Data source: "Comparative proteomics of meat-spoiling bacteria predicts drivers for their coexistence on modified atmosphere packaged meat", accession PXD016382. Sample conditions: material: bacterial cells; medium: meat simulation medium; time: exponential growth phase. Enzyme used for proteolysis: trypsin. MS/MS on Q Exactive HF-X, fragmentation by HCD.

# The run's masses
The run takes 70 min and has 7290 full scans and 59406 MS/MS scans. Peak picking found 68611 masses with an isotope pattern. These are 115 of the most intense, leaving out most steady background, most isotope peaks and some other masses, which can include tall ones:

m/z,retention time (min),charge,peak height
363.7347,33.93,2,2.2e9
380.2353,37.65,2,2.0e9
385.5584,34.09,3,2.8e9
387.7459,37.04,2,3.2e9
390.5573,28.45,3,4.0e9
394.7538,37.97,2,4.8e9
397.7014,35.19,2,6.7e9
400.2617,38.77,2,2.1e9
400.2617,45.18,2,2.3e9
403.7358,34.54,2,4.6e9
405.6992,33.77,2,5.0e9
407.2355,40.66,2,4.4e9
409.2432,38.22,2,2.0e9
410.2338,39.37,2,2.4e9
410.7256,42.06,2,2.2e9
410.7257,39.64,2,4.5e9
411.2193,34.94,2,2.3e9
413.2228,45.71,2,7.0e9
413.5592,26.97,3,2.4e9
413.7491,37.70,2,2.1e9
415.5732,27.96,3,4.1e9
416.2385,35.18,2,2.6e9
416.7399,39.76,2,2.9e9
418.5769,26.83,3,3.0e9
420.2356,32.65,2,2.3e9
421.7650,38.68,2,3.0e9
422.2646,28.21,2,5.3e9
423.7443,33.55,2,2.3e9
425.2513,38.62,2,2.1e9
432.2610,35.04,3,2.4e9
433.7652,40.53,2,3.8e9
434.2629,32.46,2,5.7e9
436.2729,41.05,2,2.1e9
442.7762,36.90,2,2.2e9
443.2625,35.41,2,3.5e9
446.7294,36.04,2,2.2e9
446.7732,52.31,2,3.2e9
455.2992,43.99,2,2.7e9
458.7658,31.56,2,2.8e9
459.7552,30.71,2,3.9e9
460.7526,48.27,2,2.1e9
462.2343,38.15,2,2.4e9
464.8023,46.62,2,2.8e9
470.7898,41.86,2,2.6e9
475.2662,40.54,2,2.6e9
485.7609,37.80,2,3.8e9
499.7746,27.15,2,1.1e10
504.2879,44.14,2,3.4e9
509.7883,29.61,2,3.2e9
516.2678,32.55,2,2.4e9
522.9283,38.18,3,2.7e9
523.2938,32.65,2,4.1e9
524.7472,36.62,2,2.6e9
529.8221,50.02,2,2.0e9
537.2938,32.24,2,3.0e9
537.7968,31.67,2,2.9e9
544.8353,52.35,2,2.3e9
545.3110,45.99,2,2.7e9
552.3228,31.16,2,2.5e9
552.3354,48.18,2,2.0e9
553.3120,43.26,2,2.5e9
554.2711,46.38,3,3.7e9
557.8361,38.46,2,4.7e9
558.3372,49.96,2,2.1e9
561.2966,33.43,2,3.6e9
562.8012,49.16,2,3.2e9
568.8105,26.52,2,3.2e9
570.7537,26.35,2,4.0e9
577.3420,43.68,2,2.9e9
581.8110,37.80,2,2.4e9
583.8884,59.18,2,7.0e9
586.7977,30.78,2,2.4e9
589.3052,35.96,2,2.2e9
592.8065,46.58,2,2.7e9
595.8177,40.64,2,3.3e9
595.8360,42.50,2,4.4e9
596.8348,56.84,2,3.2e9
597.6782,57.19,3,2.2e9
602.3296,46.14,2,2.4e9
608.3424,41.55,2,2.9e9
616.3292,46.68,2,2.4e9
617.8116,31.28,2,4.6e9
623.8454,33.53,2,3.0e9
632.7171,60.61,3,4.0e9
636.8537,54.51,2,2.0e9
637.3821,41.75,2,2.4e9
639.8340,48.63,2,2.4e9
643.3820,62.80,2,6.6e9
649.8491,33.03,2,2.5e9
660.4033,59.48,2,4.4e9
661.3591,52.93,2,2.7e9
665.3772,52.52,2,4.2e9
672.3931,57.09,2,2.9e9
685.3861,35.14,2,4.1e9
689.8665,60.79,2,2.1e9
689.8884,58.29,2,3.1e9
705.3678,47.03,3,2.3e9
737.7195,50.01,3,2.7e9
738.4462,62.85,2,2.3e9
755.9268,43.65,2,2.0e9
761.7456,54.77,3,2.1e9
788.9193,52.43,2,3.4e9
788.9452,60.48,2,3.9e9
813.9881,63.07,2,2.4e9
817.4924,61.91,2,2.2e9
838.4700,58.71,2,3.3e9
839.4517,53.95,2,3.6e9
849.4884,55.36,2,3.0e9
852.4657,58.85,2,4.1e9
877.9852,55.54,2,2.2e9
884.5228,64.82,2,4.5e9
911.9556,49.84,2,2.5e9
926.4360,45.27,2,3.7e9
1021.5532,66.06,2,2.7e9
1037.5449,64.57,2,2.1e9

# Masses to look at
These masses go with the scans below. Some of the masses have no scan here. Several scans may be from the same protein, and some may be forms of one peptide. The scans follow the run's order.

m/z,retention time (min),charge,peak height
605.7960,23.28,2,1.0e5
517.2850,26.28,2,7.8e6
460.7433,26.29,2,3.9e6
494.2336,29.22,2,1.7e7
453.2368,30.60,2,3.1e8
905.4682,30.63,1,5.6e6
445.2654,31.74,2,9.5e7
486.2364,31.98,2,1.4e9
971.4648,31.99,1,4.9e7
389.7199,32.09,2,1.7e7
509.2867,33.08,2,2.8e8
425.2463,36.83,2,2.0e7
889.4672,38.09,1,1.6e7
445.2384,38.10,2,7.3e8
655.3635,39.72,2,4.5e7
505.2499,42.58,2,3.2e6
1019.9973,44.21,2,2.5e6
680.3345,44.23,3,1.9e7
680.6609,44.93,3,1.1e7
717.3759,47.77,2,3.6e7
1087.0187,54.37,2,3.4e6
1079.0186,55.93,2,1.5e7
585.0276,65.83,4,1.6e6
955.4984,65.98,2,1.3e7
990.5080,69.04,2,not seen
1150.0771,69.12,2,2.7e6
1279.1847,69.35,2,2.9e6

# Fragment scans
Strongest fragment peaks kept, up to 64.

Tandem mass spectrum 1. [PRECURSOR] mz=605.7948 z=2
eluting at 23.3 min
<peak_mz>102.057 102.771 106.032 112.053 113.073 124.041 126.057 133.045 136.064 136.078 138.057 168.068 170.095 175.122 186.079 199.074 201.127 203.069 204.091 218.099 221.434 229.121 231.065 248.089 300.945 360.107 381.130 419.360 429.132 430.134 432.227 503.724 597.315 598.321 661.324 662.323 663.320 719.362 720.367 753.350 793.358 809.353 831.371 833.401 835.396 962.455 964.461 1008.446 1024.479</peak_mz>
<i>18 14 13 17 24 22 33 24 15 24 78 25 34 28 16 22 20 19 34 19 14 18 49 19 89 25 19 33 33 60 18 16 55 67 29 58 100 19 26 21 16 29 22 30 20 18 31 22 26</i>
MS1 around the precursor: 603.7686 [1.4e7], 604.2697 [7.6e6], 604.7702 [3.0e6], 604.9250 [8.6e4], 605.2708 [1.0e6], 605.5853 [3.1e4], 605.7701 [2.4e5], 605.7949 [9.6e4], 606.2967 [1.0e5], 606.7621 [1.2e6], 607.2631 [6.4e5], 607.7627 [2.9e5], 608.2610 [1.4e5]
Peak assignments: -
Interpretation: unassigned

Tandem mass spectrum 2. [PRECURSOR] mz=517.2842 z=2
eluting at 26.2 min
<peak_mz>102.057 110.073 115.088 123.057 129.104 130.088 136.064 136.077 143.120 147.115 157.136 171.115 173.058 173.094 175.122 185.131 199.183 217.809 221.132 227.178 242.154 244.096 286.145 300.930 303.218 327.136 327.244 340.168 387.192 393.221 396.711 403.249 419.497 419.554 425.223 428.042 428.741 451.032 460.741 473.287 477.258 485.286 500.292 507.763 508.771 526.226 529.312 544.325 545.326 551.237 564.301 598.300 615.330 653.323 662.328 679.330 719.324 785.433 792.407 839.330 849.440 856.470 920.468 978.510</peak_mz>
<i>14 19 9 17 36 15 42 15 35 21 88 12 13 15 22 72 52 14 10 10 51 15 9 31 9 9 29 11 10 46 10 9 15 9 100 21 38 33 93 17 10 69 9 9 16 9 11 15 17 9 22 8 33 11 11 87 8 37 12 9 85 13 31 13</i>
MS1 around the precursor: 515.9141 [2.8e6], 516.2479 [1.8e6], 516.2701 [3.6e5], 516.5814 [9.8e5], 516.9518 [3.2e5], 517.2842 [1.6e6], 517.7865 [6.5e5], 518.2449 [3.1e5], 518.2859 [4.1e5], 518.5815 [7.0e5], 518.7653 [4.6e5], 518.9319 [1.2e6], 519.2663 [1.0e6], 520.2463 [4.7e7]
Peak assignments: 147.115 y1 | 303.218 y2 | 564.301 y4 | 679.330 y5 | 340.168 y5^2 | 792.407 y6 | 396.711 y6^2 | 849.440 y7 | 425.223 y7^2 | 920.468 y8 | 460.741 y8^2 | 185.131 b2 | 242.154 b3 | 129.104 y1-18 | 130.088 y1-17 | 615.330 y5-64 | 785.433 y7-64 | 393.221 y7-64^2 | 428.741 y8-64^2 | 157.136 a2 | 485.286 precursor-64^2 | 508.771 precursor-17^2 | 143.120 GI-28 internal | 171.115 GI internal | 286.145 GID internal
Interpretation: LAGIDM(+15.99)NRK
Estimated confidence: confident, 99%
Other possibilities: none
From: Large ribosomal subunit protein bL20 (rplT, A0A1D2LY64)

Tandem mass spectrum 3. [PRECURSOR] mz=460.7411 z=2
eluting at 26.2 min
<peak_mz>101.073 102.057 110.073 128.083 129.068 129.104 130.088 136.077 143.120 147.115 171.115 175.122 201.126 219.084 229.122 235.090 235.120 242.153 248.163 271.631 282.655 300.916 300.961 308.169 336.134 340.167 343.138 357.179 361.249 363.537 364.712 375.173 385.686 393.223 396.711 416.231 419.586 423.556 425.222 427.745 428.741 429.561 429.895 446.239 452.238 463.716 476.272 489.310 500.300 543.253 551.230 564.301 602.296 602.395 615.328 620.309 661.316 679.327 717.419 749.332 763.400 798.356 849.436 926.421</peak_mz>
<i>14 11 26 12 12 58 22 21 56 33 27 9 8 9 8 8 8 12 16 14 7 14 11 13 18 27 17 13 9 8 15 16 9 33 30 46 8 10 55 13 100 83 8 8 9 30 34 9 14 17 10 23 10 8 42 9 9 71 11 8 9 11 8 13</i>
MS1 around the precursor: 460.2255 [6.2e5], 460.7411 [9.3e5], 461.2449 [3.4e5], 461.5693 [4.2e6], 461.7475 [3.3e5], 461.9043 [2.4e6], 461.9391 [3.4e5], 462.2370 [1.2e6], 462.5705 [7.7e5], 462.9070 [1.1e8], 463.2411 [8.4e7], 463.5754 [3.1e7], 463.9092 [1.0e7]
Relative to scan 2, this peptide measures about 113.09 Da lighter. The two peak together, so the shorter may have broken off the longer in the ion source. The peaks in common include that scan's y1, y4, y5, y5^2, y6^2, y7 and y7^2. Moved by the same mass: scan 2's b3 to 129.068 (b2 here).
Peak assignments: 147.115 y1 | 564.301 y4 | 282.655 y4^2 | 679.327 y5 | 340.167 y5^2 | 396.711 y6^2 | 849.436 y7 | 425.222 y7^2 | 129.068 b2 | 242.153 b3 | 357.179 b4 | 129.104 y1-18 | 130.088 y1-17 | 500.300 y4-64 | 615.328 y5-64 | 661.316 y5-18 | 308.169 y5-64^2 | 364.712 y6-64^2 | 393.223 y7-64^2 | 101.073 a2 | 428.741 precursor-64^2
Interpretation: AGIDM(+15.99)NRK
Estimated confidence: confident, 99%
Other possibilities: none
From: Large ribosomal subunit protein bL20 (rplT, A0A1D2LY64)

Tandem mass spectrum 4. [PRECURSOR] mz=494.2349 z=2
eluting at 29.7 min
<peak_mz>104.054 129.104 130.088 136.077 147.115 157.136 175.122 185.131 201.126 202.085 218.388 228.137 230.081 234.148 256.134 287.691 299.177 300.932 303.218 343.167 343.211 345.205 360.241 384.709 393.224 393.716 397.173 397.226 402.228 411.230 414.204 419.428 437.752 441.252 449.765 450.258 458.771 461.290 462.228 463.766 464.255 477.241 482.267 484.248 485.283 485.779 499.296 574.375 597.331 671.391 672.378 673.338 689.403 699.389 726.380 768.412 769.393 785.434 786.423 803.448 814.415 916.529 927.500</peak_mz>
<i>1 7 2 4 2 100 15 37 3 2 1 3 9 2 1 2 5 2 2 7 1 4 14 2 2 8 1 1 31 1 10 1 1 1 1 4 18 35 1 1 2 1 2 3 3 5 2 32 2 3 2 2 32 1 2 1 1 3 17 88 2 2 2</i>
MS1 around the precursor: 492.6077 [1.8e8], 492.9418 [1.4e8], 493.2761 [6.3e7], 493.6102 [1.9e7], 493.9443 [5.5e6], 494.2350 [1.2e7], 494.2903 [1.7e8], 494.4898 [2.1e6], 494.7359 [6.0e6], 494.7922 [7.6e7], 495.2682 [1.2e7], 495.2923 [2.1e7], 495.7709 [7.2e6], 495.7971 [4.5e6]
Peak assignments: 147.115 y1 | 234.148 y2 | 484.248 y4 | 597.331 y5 | 726.380 y6 | 129.104 y1-18 | 130.088 y1-17 | 104.054 immonium M | 136.077 immonium Y
Interpretation: M(+15.99)NELSYSK
Estimated confidence: probable, 90%
Other possibilities: none
From: Large ribosomal subunit protein bL20 (rplT, A0A1D2LY64)

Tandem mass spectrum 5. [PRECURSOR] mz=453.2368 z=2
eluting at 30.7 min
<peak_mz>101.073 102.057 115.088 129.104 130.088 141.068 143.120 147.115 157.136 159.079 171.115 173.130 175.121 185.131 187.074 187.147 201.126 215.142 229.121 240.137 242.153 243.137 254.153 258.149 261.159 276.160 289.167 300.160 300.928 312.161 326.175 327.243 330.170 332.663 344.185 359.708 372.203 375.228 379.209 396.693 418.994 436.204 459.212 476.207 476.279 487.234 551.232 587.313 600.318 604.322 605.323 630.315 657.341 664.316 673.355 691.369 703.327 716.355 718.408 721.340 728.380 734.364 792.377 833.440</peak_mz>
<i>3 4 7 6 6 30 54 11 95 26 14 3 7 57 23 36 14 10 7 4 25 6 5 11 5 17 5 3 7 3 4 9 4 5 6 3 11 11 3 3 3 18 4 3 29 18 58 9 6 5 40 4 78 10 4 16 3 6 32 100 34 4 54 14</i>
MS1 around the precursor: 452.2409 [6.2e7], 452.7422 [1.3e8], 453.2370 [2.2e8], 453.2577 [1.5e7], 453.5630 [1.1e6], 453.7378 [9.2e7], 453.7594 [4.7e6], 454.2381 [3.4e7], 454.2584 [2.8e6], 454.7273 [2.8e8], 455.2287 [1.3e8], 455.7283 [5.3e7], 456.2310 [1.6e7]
Against scan 2, the neutral mass is about 128.09 Da lighter. The peaks in common include scan 2's b2 and b3. Moved by the same mass, divided by the ion's charge: scan 2's y2 to 175.121 (y1 here), y4 to 436.204 (y3 here), y5 to 551.232 (y4 here), y6 to 664.316 (y5 here), y6^2 to 332.663 (y5^2 here).
Peak assignments: 175.121 y1 | 289.167 y2 | 436.204 y3 | 551.232 y4 | 664.316 y5 | 332.663 y5^2 | 721.340 y6 | 792.377 y7 | 396.693 y7^2 | 185.131 b2 | 242.153 b3 | 372.203 y3-64 | 487.234 y4-64 | 600.318 y5-64 | 657.341 y6-64 | 703.327 y6-18 | 728.380 y7-64 | 157.136 a2
Interpretation: LAGIDM(+15.99)NR
Estimated confidence: confident, 99%
Other possibilities: none
From: Large ribosomal subunit protein bL20 (rplT, A0A1D2LY64)

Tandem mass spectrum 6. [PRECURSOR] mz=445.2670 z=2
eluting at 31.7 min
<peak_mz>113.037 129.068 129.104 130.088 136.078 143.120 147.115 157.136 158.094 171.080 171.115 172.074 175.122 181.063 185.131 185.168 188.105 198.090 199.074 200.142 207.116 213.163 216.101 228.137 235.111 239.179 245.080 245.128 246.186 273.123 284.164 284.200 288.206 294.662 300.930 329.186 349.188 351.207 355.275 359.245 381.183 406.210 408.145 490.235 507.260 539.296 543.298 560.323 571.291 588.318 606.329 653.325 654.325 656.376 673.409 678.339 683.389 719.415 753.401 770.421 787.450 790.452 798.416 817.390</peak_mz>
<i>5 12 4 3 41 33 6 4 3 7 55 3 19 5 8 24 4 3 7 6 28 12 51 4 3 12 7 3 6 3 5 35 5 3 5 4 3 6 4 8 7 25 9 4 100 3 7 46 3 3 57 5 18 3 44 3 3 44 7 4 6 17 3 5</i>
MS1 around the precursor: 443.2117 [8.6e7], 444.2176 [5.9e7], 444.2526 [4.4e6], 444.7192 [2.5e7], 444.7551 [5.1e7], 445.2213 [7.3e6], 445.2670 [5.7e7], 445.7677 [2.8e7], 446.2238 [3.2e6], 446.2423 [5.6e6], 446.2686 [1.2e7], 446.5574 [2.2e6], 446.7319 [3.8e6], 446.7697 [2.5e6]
Peak assignments: 175.122 y1 | 349.188 y3 | 406.210 y4 | 507.260 y5 | 606.329 y6 | 719.415 y7 | 790.452 y8 | 171.115 b2 | 284.200 b3 | 158.094 y1-17 | 245.128 y2-17 | 490.235 y5-17 | 588.318 y6-18 | 294.662 y6-18^2 | 351.207 y7-18^2 | 143.120 a2 | 157.136 AL-28 internal | 185.131 AL internal | 185.168 LV-28 internal | 213.163 LV internal
Interpretation: VALVTGSSR
Estimated confidence: confident, 99%
Other possibilities: none
From: Enoyl-[acyl-carrier-protein] reductase FabL (CNY62_10305, A0A1D2KIT2)

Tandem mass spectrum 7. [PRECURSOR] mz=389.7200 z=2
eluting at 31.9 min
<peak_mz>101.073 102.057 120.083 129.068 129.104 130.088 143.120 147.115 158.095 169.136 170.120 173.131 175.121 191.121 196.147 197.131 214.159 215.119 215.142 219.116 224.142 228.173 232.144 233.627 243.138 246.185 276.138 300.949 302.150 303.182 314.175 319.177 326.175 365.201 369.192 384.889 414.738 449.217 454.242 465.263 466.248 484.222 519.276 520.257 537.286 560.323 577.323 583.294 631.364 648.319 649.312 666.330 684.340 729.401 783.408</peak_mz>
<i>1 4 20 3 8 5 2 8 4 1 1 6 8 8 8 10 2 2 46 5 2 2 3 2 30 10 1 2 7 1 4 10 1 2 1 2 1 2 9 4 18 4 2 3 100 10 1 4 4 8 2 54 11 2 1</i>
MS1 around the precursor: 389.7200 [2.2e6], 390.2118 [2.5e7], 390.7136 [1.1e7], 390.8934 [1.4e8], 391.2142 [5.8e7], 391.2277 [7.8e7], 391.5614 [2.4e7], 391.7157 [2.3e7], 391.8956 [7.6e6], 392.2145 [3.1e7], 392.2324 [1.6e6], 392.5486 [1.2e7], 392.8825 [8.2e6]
Peak assignments: 175.121 y1 | 303.182 y2 | 560.323 y5 | 631.364 y6 | 219.116 b2 | 276.138 b3 | 158.095 y1-17 | 191.121 a2 | 101.073 immonium Q | 120.083 immonium F
Interpretation: FAGISQR
Estimated confidence: probable, 90%
Other possibilities: none
From: Octanoyl-[GcvH]:protein N-octanoyltransferase (lipL, A0A1D2LSS1)

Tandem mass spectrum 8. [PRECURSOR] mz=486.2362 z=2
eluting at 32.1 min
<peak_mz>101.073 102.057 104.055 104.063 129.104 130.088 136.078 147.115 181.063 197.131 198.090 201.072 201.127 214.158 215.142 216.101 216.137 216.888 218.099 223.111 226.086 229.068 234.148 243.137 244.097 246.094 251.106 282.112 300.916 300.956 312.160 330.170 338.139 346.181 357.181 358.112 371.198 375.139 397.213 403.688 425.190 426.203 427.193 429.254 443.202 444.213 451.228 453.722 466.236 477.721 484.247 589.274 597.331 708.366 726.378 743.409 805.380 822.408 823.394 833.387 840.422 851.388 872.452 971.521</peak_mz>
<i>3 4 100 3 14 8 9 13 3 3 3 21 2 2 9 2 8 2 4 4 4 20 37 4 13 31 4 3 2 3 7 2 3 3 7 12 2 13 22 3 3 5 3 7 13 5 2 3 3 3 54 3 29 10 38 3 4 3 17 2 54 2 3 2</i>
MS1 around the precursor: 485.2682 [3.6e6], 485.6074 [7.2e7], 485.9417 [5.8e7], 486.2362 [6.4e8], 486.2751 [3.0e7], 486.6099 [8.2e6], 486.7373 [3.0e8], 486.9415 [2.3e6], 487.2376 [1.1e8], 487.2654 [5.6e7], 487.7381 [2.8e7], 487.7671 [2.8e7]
Against scan 4, the neutral mass is about 16.00 Da lighter. Recurring here: scan 4's y1, y2, y4, y5 and y6.
Peak assignments: 147.115 y1 | 234.148 y2 | 397.213 y3 | 484.247 y4 | 597.331 y5 | 726.378 y6 | 840.422 y7 | 246.094 b2 | 375.139 b3 | 129.104 y1-18 | 130.088 y1-17 | 216.137 y2-18 | 466.236 y4-18 | 708.366 y6-18 | 822.408 y7-18 | 823.394 y7-17 | 229.068 b2-17 | 358.112 b3-17 | 218.099 a2 | 477.721 precursor-17^2 | 201.127 LS internal | 215.142 EL-28 internal | 216.101 NE-28 internal | 223.111 SY-28 internal | 226.086 NE-18 internal | 243.137 EL internal | 244.097 NE internal | 251.106 SY internal | 312.160 ELS-18 internal | 330.170 ELS internal | 338.139 SYS internal | 357.181 NEL internal | 444.213 NELS internal | 451.228 LSYS internal | 102.057 immonium E | 104.055 immonium M | 136.078 immonium Y
Interpretation: MNELSYSK
Estimated confidence: confident, 99%
Other possibilities: none
From: Large ribosomal subunit protein bL20 (rplT, A0A1D2LY64)

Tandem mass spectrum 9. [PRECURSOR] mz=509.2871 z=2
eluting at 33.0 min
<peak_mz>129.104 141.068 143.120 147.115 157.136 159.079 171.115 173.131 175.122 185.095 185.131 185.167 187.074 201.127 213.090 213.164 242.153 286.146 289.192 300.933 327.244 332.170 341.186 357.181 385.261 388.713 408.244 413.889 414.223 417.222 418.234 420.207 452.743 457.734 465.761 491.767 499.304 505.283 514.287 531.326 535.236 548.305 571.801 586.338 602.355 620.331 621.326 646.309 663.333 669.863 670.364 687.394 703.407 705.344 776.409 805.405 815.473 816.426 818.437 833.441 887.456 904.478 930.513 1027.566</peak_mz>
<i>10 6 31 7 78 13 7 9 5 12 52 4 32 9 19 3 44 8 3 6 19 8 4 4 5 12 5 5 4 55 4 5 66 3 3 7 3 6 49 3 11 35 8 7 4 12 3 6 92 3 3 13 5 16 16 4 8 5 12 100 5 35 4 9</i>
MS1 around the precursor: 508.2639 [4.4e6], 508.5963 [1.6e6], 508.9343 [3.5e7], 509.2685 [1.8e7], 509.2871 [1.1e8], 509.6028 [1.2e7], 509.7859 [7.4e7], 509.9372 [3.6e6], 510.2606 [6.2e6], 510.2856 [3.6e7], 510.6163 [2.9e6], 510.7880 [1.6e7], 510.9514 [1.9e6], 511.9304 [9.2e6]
Compared with scan 2, the neutral mass is about 15.99 Da lighter. Recurring here: scan 2's b2, b3 and y1. Moved by the same mass, divided by the ion's charge: that scan's y4 to 548.305, y5 to 663.333, y5^2 to 332.170, y6^2 to 388.713, y7 to 833.441.
Peak assignments: 147.115 y1 | 548.305 y4 | 663.333 y5 | 332.170 y5^2 | 388.713 y6^2 | 833.441 y7 | 417.222 y7^2 | 904.478 y8 | 452.743 y8^2 | 185.131 b2 | 242.153 b3 | 129.104 y1-18 | 646.309 y5-17 | 887.456 y8-17 | 157.136 a2 | 143.120 GI-28 internal | 171.115 GI internal | 357.181 AGID internal
Interpretation: LAGIDMNRK
Estimated confidence: confident, 99%
Other possibilities: none
From: Large ribosomal subunit protein bL20 (rplT, A0A1D2LY64)
Another precursor seems to contribute: GEVPDPDKTSNPIR, charge 3, m/z 508.93; its peaks: 175.122 y1 | 187.074 b2 | 286.146 b3 | 385.261 y3 | 499.304 y4 | 586.338 y5 | 930.513 y8 | 1027.566 y9

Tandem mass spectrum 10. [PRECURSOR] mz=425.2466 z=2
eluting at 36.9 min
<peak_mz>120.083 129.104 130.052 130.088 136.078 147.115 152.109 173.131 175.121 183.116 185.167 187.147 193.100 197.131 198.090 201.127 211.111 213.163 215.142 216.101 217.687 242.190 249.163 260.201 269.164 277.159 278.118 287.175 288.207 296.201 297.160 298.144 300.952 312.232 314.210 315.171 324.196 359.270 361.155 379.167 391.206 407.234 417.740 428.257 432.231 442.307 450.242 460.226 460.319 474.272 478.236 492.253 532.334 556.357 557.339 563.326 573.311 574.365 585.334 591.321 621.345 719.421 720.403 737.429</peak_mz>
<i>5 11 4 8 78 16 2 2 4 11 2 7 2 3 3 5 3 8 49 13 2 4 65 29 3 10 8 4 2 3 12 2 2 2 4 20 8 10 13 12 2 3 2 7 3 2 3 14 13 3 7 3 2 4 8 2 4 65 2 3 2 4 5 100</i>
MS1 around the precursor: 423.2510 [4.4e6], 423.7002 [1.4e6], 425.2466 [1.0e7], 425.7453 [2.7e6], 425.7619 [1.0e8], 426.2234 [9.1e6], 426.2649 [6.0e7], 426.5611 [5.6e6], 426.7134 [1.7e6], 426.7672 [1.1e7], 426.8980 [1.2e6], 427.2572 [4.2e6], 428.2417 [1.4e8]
Peak assignments: -
Interpretation: none found

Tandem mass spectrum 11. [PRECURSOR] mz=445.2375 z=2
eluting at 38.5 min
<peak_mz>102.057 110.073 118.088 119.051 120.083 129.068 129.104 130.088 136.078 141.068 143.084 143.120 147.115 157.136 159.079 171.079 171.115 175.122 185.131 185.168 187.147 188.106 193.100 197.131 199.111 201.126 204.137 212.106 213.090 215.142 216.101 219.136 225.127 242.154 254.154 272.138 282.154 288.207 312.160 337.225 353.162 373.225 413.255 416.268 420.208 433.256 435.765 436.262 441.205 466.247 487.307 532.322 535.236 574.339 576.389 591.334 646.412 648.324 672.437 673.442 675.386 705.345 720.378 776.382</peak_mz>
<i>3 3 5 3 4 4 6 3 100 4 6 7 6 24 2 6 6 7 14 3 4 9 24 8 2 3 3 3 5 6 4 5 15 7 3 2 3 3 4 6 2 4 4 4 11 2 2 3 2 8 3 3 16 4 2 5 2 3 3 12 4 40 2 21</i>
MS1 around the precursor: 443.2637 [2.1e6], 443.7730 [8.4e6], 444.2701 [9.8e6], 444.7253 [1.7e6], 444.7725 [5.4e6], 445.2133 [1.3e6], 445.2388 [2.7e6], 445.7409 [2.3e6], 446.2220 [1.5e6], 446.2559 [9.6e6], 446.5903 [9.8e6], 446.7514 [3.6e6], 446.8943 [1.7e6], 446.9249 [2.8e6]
Compared with scan 5, this peptide measures about 16.00 Da lighter. The peaks in common include that scan's b2, b3 and y1. Shifted by that mass: that scan's y3 to 420.208, y4 to 535.236, y5 to 648.324, y6 to 705.345, y7 to 776.382.
Peak assignments: 175.122 y1 | 420.208 y3 | 535.236 y4 | 648.324 y5 | 705.345 y6 | 776.382 y7 | 185.131 b2 | 242.154 b3 | 272.138 y2-17 | 337.225 b4-18 | 157.136 a2
Interpretation: LAGIDMNR
Estimated confidence: confident, 99%
Other possibilities: none
From: Large ribosomal subunit protein bL20 (rplT, A0A1D2LY64)

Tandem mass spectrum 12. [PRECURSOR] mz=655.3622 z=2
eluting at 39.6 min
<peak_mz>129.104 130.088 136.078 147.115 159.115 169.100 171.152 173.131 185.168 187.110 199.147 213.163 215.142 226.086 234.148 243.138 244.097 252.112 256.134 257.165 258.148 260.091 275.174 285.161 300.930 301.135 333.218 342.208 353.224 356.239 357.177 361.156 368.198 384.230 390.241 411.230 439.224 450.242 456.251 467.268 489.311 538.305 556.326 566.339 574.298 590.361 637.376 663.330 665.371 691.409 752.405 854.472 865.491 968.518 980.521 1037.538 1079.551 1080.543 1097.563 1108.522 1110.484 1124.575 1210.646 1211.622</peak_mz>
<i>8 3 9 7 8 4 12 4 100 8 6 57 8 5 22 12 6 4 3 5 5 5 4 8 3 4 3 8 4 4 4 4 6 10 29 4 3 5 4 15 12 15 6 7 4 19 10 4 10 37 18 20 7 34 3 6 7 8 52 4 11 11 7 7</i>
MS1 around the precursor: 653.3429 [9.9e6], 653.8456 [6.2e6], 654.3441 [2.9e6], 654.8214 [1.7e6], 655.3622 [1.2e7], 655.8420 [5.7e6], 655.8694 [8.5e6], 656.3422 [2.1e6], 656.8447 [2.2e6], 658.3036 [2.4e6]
Peak assignments: 147.115 y1 | 234.148 y2 | 333.218 y3 | 390.241 y4 | 489.311 y5 | 590.361 y6 | 691.409 y7 | 854.472 y8 | 968.518 y9 | 1097.563 y10 | 1210.646 y11 | 213.163 b2 | 342.208 b3 | 456.251 b4 | 129.104 y1-18 | 130.088 y1-17 | 1079.551 y10-18 | 1080.543 y10-17 | 439.224 b4-17 | 185.168 a2 | 215.142 LE-28 internal | 226.086 EN-18 internal | 243.138 LE internal | 244.097 EN internal | 258.148 TVG internal | 136.078 immonium Y
Interpretation: VLENYTTVGVSK
Estimated confidence: confident, 99%
Other possibilities: none
From: Enoyl-[acyl-carrier-protein] reductase FabL (CNY62_10305, A0A1D2KIT2)
Another precursor seems to contribute: VSSGDLSGSFVQK, charge 2, m/z 655.84; its peaks: 187.110 b2 | 275.174 y2 | 665.371 y6 | 752.405 y7 | 865.491 y8 | 980.521 y9 | 1037.538 y10 | 1124.575 y11

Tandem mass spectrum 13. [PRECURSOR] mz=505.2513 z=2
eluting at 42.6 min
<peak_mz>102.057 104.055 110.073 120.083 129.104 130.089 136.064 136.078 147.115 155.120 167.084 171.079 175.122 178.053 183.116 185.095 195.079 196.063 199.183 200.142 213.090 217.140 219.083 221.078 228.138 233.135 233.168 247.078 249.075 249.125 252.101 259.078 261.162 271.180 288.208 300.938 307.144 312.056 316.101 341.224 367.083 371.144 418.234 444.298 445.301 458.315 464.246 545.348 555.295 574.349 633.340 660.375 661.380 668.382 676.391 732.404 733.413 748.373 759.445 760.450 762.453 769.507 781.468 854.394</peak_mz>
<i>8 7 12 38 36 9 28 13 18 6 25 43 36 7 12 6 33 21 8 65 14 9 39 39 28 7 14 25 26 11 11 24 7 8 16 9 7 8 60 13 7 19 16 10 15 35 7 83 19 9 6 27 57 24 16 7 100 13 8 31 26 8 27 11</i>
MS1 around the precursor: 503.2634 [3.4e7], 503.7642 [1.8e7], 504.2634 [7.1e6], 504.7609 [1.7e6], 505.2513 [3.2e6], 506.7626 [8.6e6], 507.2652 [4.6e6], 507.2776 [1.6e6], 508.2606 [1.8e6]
Peak assignments: 175.122 y1 | 288.208 y2 | 458.315 y4 | 545.348 y5 | 676.391 y6 | 733.413 y7 | 271.180 y2-17 | 213.090 b2-64 | 259.078 b2-18 | 316.101 b3-18 | 102.057 a1 | 104.055 immonium M
Interpretation: EM(+15.99)GMSGLLR
Estimated confidence: confident, 99%
Other possibilities: none
From: Octanoyl-[GcvH]:protein N-octanoyltransferase (lipL, A0A1D2LSS1)

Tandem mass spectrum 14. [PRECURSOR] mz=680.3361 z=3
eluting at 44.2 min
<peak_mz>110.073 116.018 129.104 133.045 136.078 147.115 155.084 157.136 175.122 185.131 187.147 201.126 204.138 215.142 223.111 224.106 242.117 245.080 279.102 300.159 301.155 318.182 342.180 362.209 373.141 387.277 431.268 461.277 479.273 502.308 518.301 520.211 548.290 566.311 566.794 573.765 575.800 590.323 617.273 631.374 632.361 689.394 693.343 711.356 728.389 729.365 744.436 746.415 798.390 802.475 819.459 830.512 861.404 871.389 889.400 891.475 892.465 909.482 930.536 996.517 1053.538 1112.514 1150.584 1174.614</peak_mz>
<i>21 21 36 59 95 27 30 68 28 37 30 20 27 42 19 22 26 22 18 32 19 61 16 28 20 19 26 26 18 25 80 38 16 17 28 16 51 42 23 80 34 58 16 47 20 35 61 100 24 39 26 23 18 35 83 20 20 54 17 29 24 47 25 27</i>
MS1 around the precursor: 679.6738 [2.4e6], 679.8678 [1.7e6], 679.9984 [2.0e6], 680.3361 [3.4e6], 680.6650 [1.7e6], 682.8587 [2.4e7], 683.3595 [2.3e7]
Peak assignments: 147.115 y1 | 204.138 y2 | 318.182 y3 | 431.268 y4 | 518.301 y5 | 746.415 y7 | 909.482 y8 | 996.517 y9 | 1053.538 y10 | 1150.584 y11 | 575.800 y11^2 | 479.273 b4 | 729.365 b6 | 889.400 b7 | 861.404 b15^2 | 129.104 y1-18 | 301.155 y3-17 | 891.475 y8-18 | 566.794 y11-18^2 | 548.290 b5-18 | 711.356 b6-18 | 871.389 b7-18 | 215.142 a2 | 155.084 PG internal | 201.126 LS internal | 224.106 PGS-18 internal | 242.117 PGS internal | 279.102 YD internal | 520.211 PGSYD internal | 110.073 immonium H | 133.045 immonium C(cam) | 136.078 immonium Y
Interpretation: EIVHSYC(+57.02)PGSYDLSINGK
Estimated confidence: confident, 99%
Other possibilities: none
From: Octanoyl-[GcvH]:protein N-octanoyltransferase (lipL, A0A1D2LSS1)

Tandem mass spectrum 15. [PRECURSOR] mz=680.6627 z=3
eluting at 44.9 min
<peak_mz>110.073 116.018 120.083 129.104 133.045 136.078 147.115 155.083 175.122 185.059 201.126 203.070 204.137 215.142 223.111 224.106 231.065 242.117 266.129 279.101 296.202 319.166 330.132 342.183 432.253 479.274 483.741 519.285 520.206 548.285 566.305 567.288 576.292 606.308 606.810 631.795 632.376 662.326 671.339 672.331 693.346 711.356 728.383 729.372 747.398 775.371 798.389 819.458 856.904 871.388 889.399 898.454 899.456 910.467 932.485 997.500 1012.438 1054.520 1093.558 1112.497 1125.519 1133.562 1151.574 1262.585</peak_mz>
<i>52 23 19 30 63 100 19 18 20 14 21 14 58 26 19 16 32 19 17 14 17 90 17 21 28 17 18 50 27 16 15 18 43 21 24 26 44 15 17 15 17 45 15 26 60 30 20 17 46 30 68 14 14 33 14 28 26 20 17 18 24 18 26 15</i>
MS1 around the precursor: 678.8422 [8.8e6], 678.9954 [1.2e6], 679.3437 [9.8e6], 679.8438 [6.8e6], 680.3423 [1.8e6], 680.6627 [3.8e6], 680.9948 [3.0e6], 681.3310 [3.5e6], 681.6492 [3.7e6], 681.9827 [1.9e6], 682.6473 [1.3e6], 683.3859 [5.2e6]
Relative to scan 14, the neutral mass is about 0.98 Da heavier. Shared peaks include that scan's b4, b6, b7, y1 and y2. Shifted by that mass: that scan's y3 to 319.166, y4 to 432.253, y5 to 519.285, y7 to 747.398, y8 to 910.467.
Peak assignments: 147.115 y1 | 204.137 y2 | 319.166 y3 | 432.253 y4 | 519.285 y5 | 632.376 y6 | 747.398 y7 | 910.467 y8 | 997.500 y9 | 1054.520 y10 | 1151.574 y11 | 576.292 y11^2 | 479.274 b4 | 566.305 b5 | 729.372 b6 | 889.399 b7 | 129.104 y1-18 | 1133.562 y11-18 | 567.288 y11-18^2 | 548.285 b5-18 | 711.356 b6-18 | 871.388 b7-18 | 1112.497 b10-18 | 215.142 a2 | 155.083 PG internal | 201.126 LS internal | 224.106 PGS-18 internal | 242.117 PGS internal | 279.101 YD internal | 110.073 immonium H | 133.045 immonium C(cam) | 136.078 immonium Y
Interpretation: EIVHSYC(+57.02)PGSYDLSIN(+0.98)GK
Estimated confidence: confident, 99%
Other possibilities: none
From: Octanoyl-[GcvH]:protein N-octanoyltransferase (lipL, A0A1D2LSS1)

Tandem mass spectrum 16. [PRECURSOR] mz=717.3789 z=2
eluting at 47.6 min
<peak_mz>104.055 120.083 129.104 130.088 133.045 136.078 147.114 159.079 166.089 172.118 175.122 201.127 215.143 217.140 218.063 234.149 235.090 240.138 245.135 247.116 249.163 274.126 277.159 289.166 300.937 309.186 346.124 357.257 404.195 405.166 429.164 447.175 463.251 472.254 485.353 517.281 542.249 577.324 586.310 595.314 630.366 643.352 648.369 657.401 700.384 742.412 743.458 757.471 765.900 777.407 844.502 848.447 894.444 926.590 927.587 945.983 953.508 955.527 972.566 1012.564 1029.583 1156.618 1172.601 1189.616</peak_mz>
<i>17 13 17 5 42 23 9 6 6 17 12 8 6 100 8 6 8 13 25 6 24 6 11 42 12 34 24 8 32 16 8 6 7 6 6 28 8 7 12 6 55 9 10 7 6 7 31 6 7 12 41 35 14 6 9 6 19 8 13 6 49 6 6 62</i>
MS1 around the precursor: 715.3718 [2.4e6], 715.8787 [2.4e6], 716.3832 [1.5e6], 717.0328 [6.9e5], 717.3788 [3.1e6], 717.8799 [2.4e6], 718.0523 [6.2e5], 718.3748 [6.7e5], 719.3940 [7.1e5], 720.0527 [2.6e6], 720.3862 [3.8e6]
Peak assignments: 175.122 y1 | 289.166 y3 | 404.195 y4 | 517.281 y5 | 630.366 y6 | 743.458 y7 | 844.502 y8 | 972.566 y9 | 1029.583 y10 | 1189.616 y11 | 595.314 y11^2 | 245.135 b2 | 405.166 b3 | 955.527 y9-17 | 1172.601 y11-17 | 586.310 y11-18^2 | 217.140 a2 | 215.143 TI internal | 218.063 C(+57.02)G internal | 274.126 IC(+57.02) internal | 346.124 C(+57.02)GQ internal | 447.175 C(+57.02)GQT internal | 104.055 immonium M | 133.045 immonium C(cam)
Interpretation: MIC(+57.02)GQTILIDGGR
Estimated confidence: confident, 99%
Other possibilities: none
From: Enoyl-[acyl-carrier-protein] reductase FabL (CNY62_10305, A0A1D2KIT2)

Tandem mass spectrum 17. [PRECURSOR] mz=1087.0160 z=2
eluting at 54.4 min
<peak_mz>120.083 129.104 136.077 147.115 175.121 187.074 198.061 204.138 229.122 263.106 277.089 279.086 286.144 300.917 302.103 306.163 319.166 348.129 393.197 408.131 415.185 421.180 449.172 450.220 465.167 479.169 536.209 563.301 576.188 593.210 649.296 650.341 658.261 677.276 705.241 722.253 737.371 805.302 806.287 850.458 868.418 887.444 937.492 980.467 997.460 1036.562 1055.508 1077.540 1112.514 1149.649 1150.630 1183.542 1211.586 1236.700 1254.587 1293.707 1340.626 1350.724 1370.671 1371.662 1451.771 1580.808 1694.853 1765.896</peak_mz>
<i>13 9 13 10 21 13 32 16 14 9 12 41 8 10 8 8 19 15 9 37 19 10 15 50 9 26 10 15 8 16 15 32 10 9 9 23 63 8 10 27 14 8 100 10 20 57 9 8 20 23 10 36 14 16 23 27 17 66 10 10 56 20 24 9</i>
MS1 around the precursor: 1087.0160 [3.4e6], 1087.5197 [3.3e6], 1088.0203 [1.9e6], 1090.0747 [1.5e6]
Peak assignments: 175.121 y1 | 306.163 y2 | 393.197 y3 | 450.220 y4 | 563.301 y5 | 650.341 y6 | 737.371 y7 | 850.458 y8 | 937.492 y9 | 1036.562 y10 | 1149.649 y11 | 1293.707 y13 | 1350.724 y14 | 1451.771 y15 | 1580.808 y16 | 1694.853 y17 | 1765.896 y18 | 279.086 b2 | 408.131 b3 | 479.169 b4 | 593.210 b5 | 722.253 b6 | 576.188 b5-17 | 658.261 b6-64 | 705.241 b6-17 | 805.302 b7-18 | 806.287 b7-17
Interpretation: M(+15.99)MEANETGGSIVSLSSLGSMR
Estimated confidence: possible, 60%
Other possibilities: MM(+15.99)EANETGGSIVSLSSLGSMR - possible, 40%
Same sequence; the site is what is uncertain.
From: Enoyl-[acyl-carrier-protein] reductase FabL (CNY62_10305, A0A1D2KIT2)

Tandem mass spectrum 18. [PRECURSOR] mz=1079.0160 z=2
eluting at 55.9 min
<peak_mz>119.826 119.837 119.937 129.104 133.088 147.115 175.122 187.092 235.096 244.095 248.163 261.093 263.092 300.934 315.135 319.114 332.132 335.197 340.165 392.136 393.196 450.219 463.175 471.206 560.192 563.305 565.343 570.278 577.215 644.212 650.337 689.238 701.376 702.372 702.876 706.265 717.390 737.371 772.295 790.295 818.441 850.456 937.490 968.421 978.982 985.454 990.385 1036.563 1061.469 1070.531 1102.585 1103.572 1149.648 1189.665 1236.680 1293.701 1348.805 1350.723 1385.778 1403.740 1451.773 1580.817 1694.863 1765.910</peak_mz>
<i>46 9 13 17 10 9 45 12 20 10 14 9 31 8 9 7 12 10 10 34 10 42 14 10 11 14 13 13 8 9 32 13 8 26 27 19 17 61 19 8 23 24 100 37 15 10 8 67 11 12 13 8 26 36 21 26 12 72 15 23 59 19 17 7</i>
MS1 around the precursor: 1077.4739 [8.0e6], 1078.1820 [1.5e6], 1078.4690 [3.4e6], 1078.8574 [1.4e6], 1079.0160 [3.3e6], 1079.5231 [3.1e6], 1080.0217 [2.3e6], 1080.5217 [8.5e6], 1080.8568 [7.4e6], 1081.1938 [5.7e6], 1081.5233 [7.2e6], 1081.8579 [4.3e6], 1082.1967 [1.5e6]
Peak assignments: 175.122 y1 | 393.196 y3 | 450.219 y4 | 563.305 y5 | 650.337 y6 | 737.371 y7 | 850.456 y8 | 937.490 y9 | 1036.563 y10 | 1149.648 y11 | 1236.680 y12 | 1293.701 y13 | 1350.723 y14 | 1451.773 y15 | 1580.817 y16 | 1694.863 y17 | 1765.910 y18 | 263.092 b2 | 392.136 b3 | 463.175 b4 | 577.215 b5 | 706.265 b6 | 717.390 y15-18^2 | 560.192 b5-17 | 689.238 b6-17 | 990.385 b10-18 | 235.096 a2 | 244.095 NE internal | 261.093 ME internal | 315.135 EAN internal | 332.132 MEA internal
Interpretation: MMEANETGGSIVSLSSLGSMR
Estimated confidence: confident, 99%
Other possibilities: none
From: Enoyl-[acyl-carrier-protein] reductase FabL (CNY62_10305, A0A1D2KIT2)

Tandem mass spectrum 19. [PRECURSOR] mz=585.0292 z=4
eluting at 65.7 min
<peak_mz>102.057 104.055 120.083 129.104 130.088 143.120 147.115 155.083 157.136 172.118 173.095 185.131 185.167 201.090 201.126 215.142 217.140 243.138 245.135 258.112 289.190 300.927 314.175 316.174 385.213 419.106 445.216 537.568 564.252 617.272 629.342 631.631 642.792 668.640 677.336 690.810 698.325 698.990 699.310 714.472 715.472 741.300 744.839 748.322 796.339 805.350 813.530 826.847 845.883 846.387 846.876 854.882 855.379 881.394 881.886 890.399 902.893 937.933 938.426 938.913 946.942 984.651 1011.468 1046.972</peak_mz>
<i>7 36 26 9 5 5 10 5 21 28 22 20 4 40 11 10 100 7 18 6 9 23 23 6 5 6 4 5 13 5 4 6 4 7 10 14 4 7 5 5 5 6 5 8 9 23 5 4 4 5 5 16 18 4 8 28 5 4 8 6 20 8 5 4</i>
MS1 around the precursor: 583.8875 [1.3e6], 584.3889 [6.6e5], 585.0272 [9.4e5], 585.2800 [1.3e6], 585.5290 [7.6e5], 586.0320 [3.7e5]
Peak assignments: -
Interpretation: unidentified

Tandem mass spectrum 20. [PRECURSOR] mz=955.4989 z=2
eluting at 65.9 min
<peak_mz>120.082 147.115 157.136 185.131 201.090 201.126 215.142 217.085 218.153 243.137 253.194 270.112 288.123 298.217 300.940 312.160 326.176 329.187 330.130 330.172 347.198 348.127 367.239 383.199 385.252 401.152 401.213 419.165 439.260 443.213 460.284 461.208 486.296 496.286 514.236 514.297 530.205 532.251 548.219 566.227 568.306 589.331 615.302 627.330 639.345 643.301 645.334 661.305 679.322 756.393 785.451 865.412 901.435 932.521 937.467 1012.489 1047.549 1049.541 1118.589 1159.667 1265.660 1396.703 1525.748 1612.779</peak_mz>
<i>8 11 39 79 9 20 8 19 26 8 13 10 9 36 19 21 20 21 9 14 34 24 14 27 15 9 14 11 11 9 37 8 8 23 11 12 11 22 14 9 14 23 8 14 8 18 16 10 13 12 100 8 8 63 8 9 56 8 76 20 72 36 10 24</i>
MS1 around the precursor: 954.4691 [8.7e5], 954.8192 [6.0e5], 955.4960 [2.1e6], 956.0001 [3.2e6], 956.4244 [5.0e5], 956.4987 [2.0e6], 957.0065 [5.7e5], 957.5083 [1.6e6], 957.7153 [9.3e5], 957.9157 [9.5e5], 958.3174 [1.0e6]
Peak assignments: 147.115 y1 | 218.153 y2 | 347.198 y3 | 460.284 y4 | 589.331 y5 | 785.451 y7 | 932.521 y8 | 1047.549 y9 | 1118.589 y10 | 1265.660 y11 | 1396.703 y12 | 1525.748 y13 | 1612.779 y14 | 185.131 b2 | 298.217 b3 | 385.252 b4 | 514.297 b5 | 645.334 b6 | 201.126 y2-17 | 329.187 y3-18 | 330.172 y3-17 | 367.239 b4-18 | 496.286 b5-18 | 627.330 b6-18 | 157.136 a2 | 486.296 a5 | 201.090 EA internal | 215.142 EI-28 internal | 217.085 SE internal | 243.137 EI internal | 326.176 PVE internal | 348.127 SEM internal | 439.260 PVEI internal | 568.306 PVEIE internal | 639.345 PVEIEA internal | 120.082 immonium F
Interpretation: ALISEMFADFPVEIEAK
Estimated confidence: confident, 99%
Other possibilities: none
From: Octanoyl-[GcvH]:protein N-octanoyltransferase (lipL, A0A1D2LSS1)

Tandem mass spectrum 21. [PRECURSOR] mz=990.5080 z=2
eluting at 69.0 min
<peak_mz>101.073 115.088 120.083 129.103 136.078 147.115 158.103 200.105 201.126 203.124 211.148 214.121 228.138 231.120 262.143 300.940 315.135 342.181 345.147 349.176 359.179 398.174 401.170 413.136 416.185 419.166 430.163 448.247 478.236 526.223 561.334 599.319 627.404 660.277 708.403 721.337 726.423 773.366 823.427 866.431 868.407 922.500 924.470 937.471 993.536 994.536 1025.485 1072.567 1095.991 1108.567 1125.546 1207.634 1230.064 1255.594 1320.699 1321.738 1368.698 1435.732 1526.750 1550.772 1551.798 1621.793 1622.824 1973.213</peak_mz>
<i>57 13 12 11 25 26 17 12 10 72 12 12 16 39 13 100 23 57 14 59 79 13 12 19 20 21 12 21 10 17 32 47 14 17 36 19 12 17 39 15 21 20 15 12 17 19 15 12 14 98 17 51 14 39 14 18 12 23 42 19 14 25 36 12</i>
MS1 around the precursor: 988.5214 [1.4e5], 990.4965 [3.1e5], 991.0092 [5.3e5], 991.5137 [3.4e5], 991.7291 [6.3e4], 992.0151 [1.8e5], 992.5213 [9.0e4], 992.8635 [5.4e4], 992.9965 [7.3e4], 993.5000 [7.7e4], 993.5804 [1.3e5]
Peak assignments: 147.115 y1 | 262.143 y2 | 349.176 y3 | 448.247 y4 | 561.334 y5 | 708.403 y6 | 823.427 y7 | 922.500 y8 | 993.536 y9 | 1108.567 y10 | 1207.634 y11 | 1550.772 y14 | 231.120 b2 | 359.179 b3 | 660.277 b6 | 773.366 b7 | 129.103 y1-18 | 866.431 y16-18^2 | 203.124 a2 | 200.105 QA internal | 228.138 VQ internal | 315.135 QAD internal | 401.170 DAVD internal | 430.163 QADD internal | 101.073 immonium Q | 120.083 immonium F | 994.536 y9+i
Interpretation: MVQADDLVDAVDFLVSDK
Estimated confidence: probable, 90%
Other possibilities: none
From: Enoyl-[acyl-carrier-protein] reductase FabL (CNY62_10305, A0A1D2KIT2)

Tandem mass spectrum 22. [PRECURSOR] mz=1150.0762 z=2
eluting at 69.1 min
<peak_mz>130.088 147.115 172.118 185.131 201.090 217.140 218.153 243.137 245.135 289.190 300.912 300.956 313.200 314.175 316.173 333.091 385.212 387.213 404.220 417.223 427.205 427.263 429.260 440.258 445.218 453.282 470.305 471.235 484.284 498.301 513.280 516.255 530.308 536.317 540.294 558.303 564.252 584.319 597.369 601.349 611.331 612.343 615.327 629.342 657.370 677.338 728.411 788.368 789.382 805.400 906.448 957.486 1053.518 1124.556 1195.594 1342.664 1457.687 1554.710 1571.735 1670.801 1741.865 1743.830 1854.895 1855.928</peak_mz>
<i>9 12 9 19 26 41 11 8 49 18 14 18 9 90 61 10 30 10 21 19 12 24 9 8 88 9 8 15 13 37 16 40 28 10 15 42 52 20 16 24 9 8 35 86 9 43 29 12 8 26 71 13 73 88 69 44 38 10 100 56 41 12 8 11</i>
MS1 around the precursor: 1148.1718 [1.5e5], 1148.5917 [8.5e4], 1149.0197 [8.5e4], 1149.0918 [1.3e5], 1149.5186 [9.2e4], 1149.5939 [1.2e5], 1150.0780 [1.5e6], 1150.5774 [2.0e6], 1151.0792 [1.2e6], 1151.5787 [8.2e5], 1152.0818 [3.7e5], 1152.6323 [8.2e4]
Peak assignments: 147.115 y1 | 218.153 y2 | 289.190 y3 | 404.220 y4 | 564.252 y5 | 677.338 y6 | 805.400 y7 | 906.448 y8 | 1053.518 y9 | 1124.556 y10 | 1195.594 y11 | 1342.664 y12 | 1457.687 y13 | 1571.735 y14 | 1670.801 y15 | 245.135 b2 | 316.173 b3 | 445.218 b4 | 558.303 b5 | 629.342 b6 | 728.411 b7 | 957.486 b9 | 130.088 y1-17 | 788.368 y7-17 | 1554.710 y14-17 | 427.205 b4-18 | 540.294 b5-18 | 611.331 b6-18 | 217.140 a2 | 417.223 a4 | 530.308 a5 | 601.349 a6 | 185.131 LA internal | 201.090 AE internal | 243.137 EL internal | 314.175 LAE internal | 385.212 AELA internal | 427.263 LAEL internal
Interpretation: MLAELAVNDFAAFTQLC(+57.02)DAAK
Estimated confidence: confident, 99%
Other possibilities: none
From: Large ribosomal subunit protein bL20 (rplT, A0A1D2LY64)

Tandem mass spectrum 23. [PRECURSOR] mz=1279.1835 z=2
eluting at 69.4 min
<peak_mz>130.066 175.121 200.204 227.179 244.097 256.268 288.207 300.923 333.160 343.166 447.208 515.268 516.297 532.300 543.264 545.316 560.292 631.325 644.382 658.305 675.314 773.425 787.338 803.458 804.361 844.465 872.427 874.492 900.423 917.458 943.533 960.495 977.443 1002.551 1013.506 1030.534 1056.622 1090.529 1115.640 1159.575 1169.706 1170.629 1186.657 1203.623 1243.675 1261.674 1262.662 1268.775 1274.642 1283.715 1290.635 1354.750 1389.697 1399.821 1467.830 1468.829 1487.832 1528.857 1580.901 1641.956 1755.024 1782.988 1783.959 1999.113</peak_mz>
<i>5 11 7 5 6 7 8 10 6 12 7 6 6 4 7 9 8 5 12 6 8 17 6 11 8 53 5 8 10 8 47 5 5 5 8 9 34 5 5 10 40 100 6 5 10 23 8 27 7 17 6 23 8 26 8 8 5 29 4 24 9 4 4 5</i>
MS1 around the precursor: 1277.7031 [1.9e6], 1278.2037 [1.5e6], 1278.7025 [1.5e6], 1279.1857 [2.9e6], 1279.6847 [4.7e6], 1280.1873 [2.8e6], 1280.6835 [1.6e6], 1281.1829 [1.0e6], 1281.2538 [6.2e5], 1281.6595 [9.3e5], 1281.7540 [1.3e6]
Peak assignments: 175.121 y1 | 516.297 y4 | 631.325 y5 | 960.495 y8 | 1170.629 y10 | 1283.715 y11 | 1354.750 y12 | 1467.830 y13 | 1782.988 y16 | 244.097 b2 | 343.166 b3 | 977.443 b9 | 1090.529 b10 | 1203.623 b11 | 1274.642 b12 | 1468.829 y13+i
Interpretation: NEVMSTLSDLLAIPLSLEDVNQR
Estimated confidence: confident, 99%
Other possibilities: none
From: Octanoyl-[GcvH]:protein N-octanoyltransferase (lipL, A0A1D2LSS1)
Another precursor seems to contribute: FGQNLDELLEMVLLVAEVQELR, charge 2, m/z 1279.70; its peaks: 288.207 y2 | 333.160 b3 | 447.208 b4 | 545.316 y4 | 560.292 b5 | 644.382 y5 | 773.425 y6 | 804.361 b7 | 844.465 y7 | 943.533 y8 | 1030.534 b9 | 1056.622 y9 | 1159.575 b10 | 1169.706 y10 | 1268.775 y11 | 1389.697 b12 | 1399.821 y12 | 1528.857 y13 | 1641.956 y14 | 1755.024 y15 | 1999.113 y17

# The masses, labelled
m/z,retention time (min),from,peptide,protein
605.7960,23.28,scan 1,unknown,-
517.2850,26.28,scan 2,LAGIDM(+15.99)NRK,rplT
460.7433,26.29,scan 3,AGIDM(+15.99)NRK,rplT
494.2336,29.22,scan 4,M(+15.99)NELSYSK,rplT
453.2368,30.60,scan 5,LAGIDM(+15.99)NR,rplT
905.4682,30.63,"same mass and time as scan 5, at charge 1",LAGIDM(+15.99)NR,rplT
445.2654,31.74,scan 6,VALVTGSSR,Enoyl-[acyl-carrier-protein] reductase FabL (A0A1D2KIT2)
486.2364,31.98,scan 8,MNELSYSK,rplT
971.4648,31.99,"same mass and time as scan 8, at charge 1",MNELSYSK,rplT
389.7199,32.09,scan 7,FAGISQR,lipL
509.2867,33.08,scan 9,LAGIDMNRK,rplT
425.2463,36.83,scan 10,unknown,-
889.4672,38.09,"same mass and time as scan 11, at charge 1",LAGIDMNR,rplT
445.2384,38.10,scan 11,LAGIDMNR,rplT
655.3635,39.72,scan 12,VLENYTTVGVSK,Enoyl-[acyl-carrier-protein] reductase FabL (A0A1D2KIT2)
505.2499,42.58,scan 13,EM(+15.99)GMSGLLR,lipL
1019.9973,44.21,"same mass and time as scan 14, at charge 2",EIVHSYC(+57.02)PGSYDLSINGK,lipL
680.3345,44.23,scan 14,EIVHSYC(+57.02)PGSYDLSINGK,lipL
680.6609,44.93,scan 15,EIVHSYC(+57.02)PGSYDLSIN(+0.98)GK,lipL
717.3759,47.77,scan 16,MIC(+57.02)GQTILIDGGR,Enoyl-[acyl-carrier-protein] reductase FabL (A0A1D2KIT2)
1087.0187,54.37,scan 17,M(+15.99)MEANETGGSIVSLSSLGSMR (site uncertain),Enoyl-[acyl-carrier-protein] reductase FabL (A0A1D2KIT2)
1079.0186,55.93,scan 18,MMEANETGGSIVSLSSLGSMR,Enoyl-[acyl-carrier-protein] reductase FabL (A0A1D2KIT2)
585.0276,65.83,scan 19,unknown,-
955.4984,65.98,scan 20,ALISEMFADFPVEIEAK,lipL
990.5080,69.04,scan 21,MVQADDLVDAVDFLVSDK,Enoyl-[acyl-carrier-protein] reductase FabL (A0A1D2KIT2)
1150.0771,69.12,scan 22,MLAELAVNDFAAFTQLC(+57.02)DAAK,rplT
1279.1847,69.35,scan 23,NEVMSTLSDLLAIPLSLEDVNQR,lipL

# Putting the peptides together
- Scans 2, 3, 4, 5, 8, 9, 11 and 22: 5 peptides of Large ribosomal subunit protein bL20 (rplT, A0A1D2LY64). These scans cover residues 71-78 and 85-114 of its 119 residues.
- Scans 6, 12, 16, 17, 18 and 21: 5 peptides of Enoyl-[acyl-carrier-protein] reductase FabL (CNY62_10305, A0A1D2KIT2). These scans cover residues 4-12, 125-157, 213-230 and 233-245 of its 250 residues.
- Scans 7, 13, 14, 15, 20 and 23: 5 peptides of Octanoyl-[GcvH]:protein N-octanoyltransferase (lipL, A0A1D2LSS1). These scans cover residues 41-49, 124-158, 160-166 and 213-235 of its 272 residues.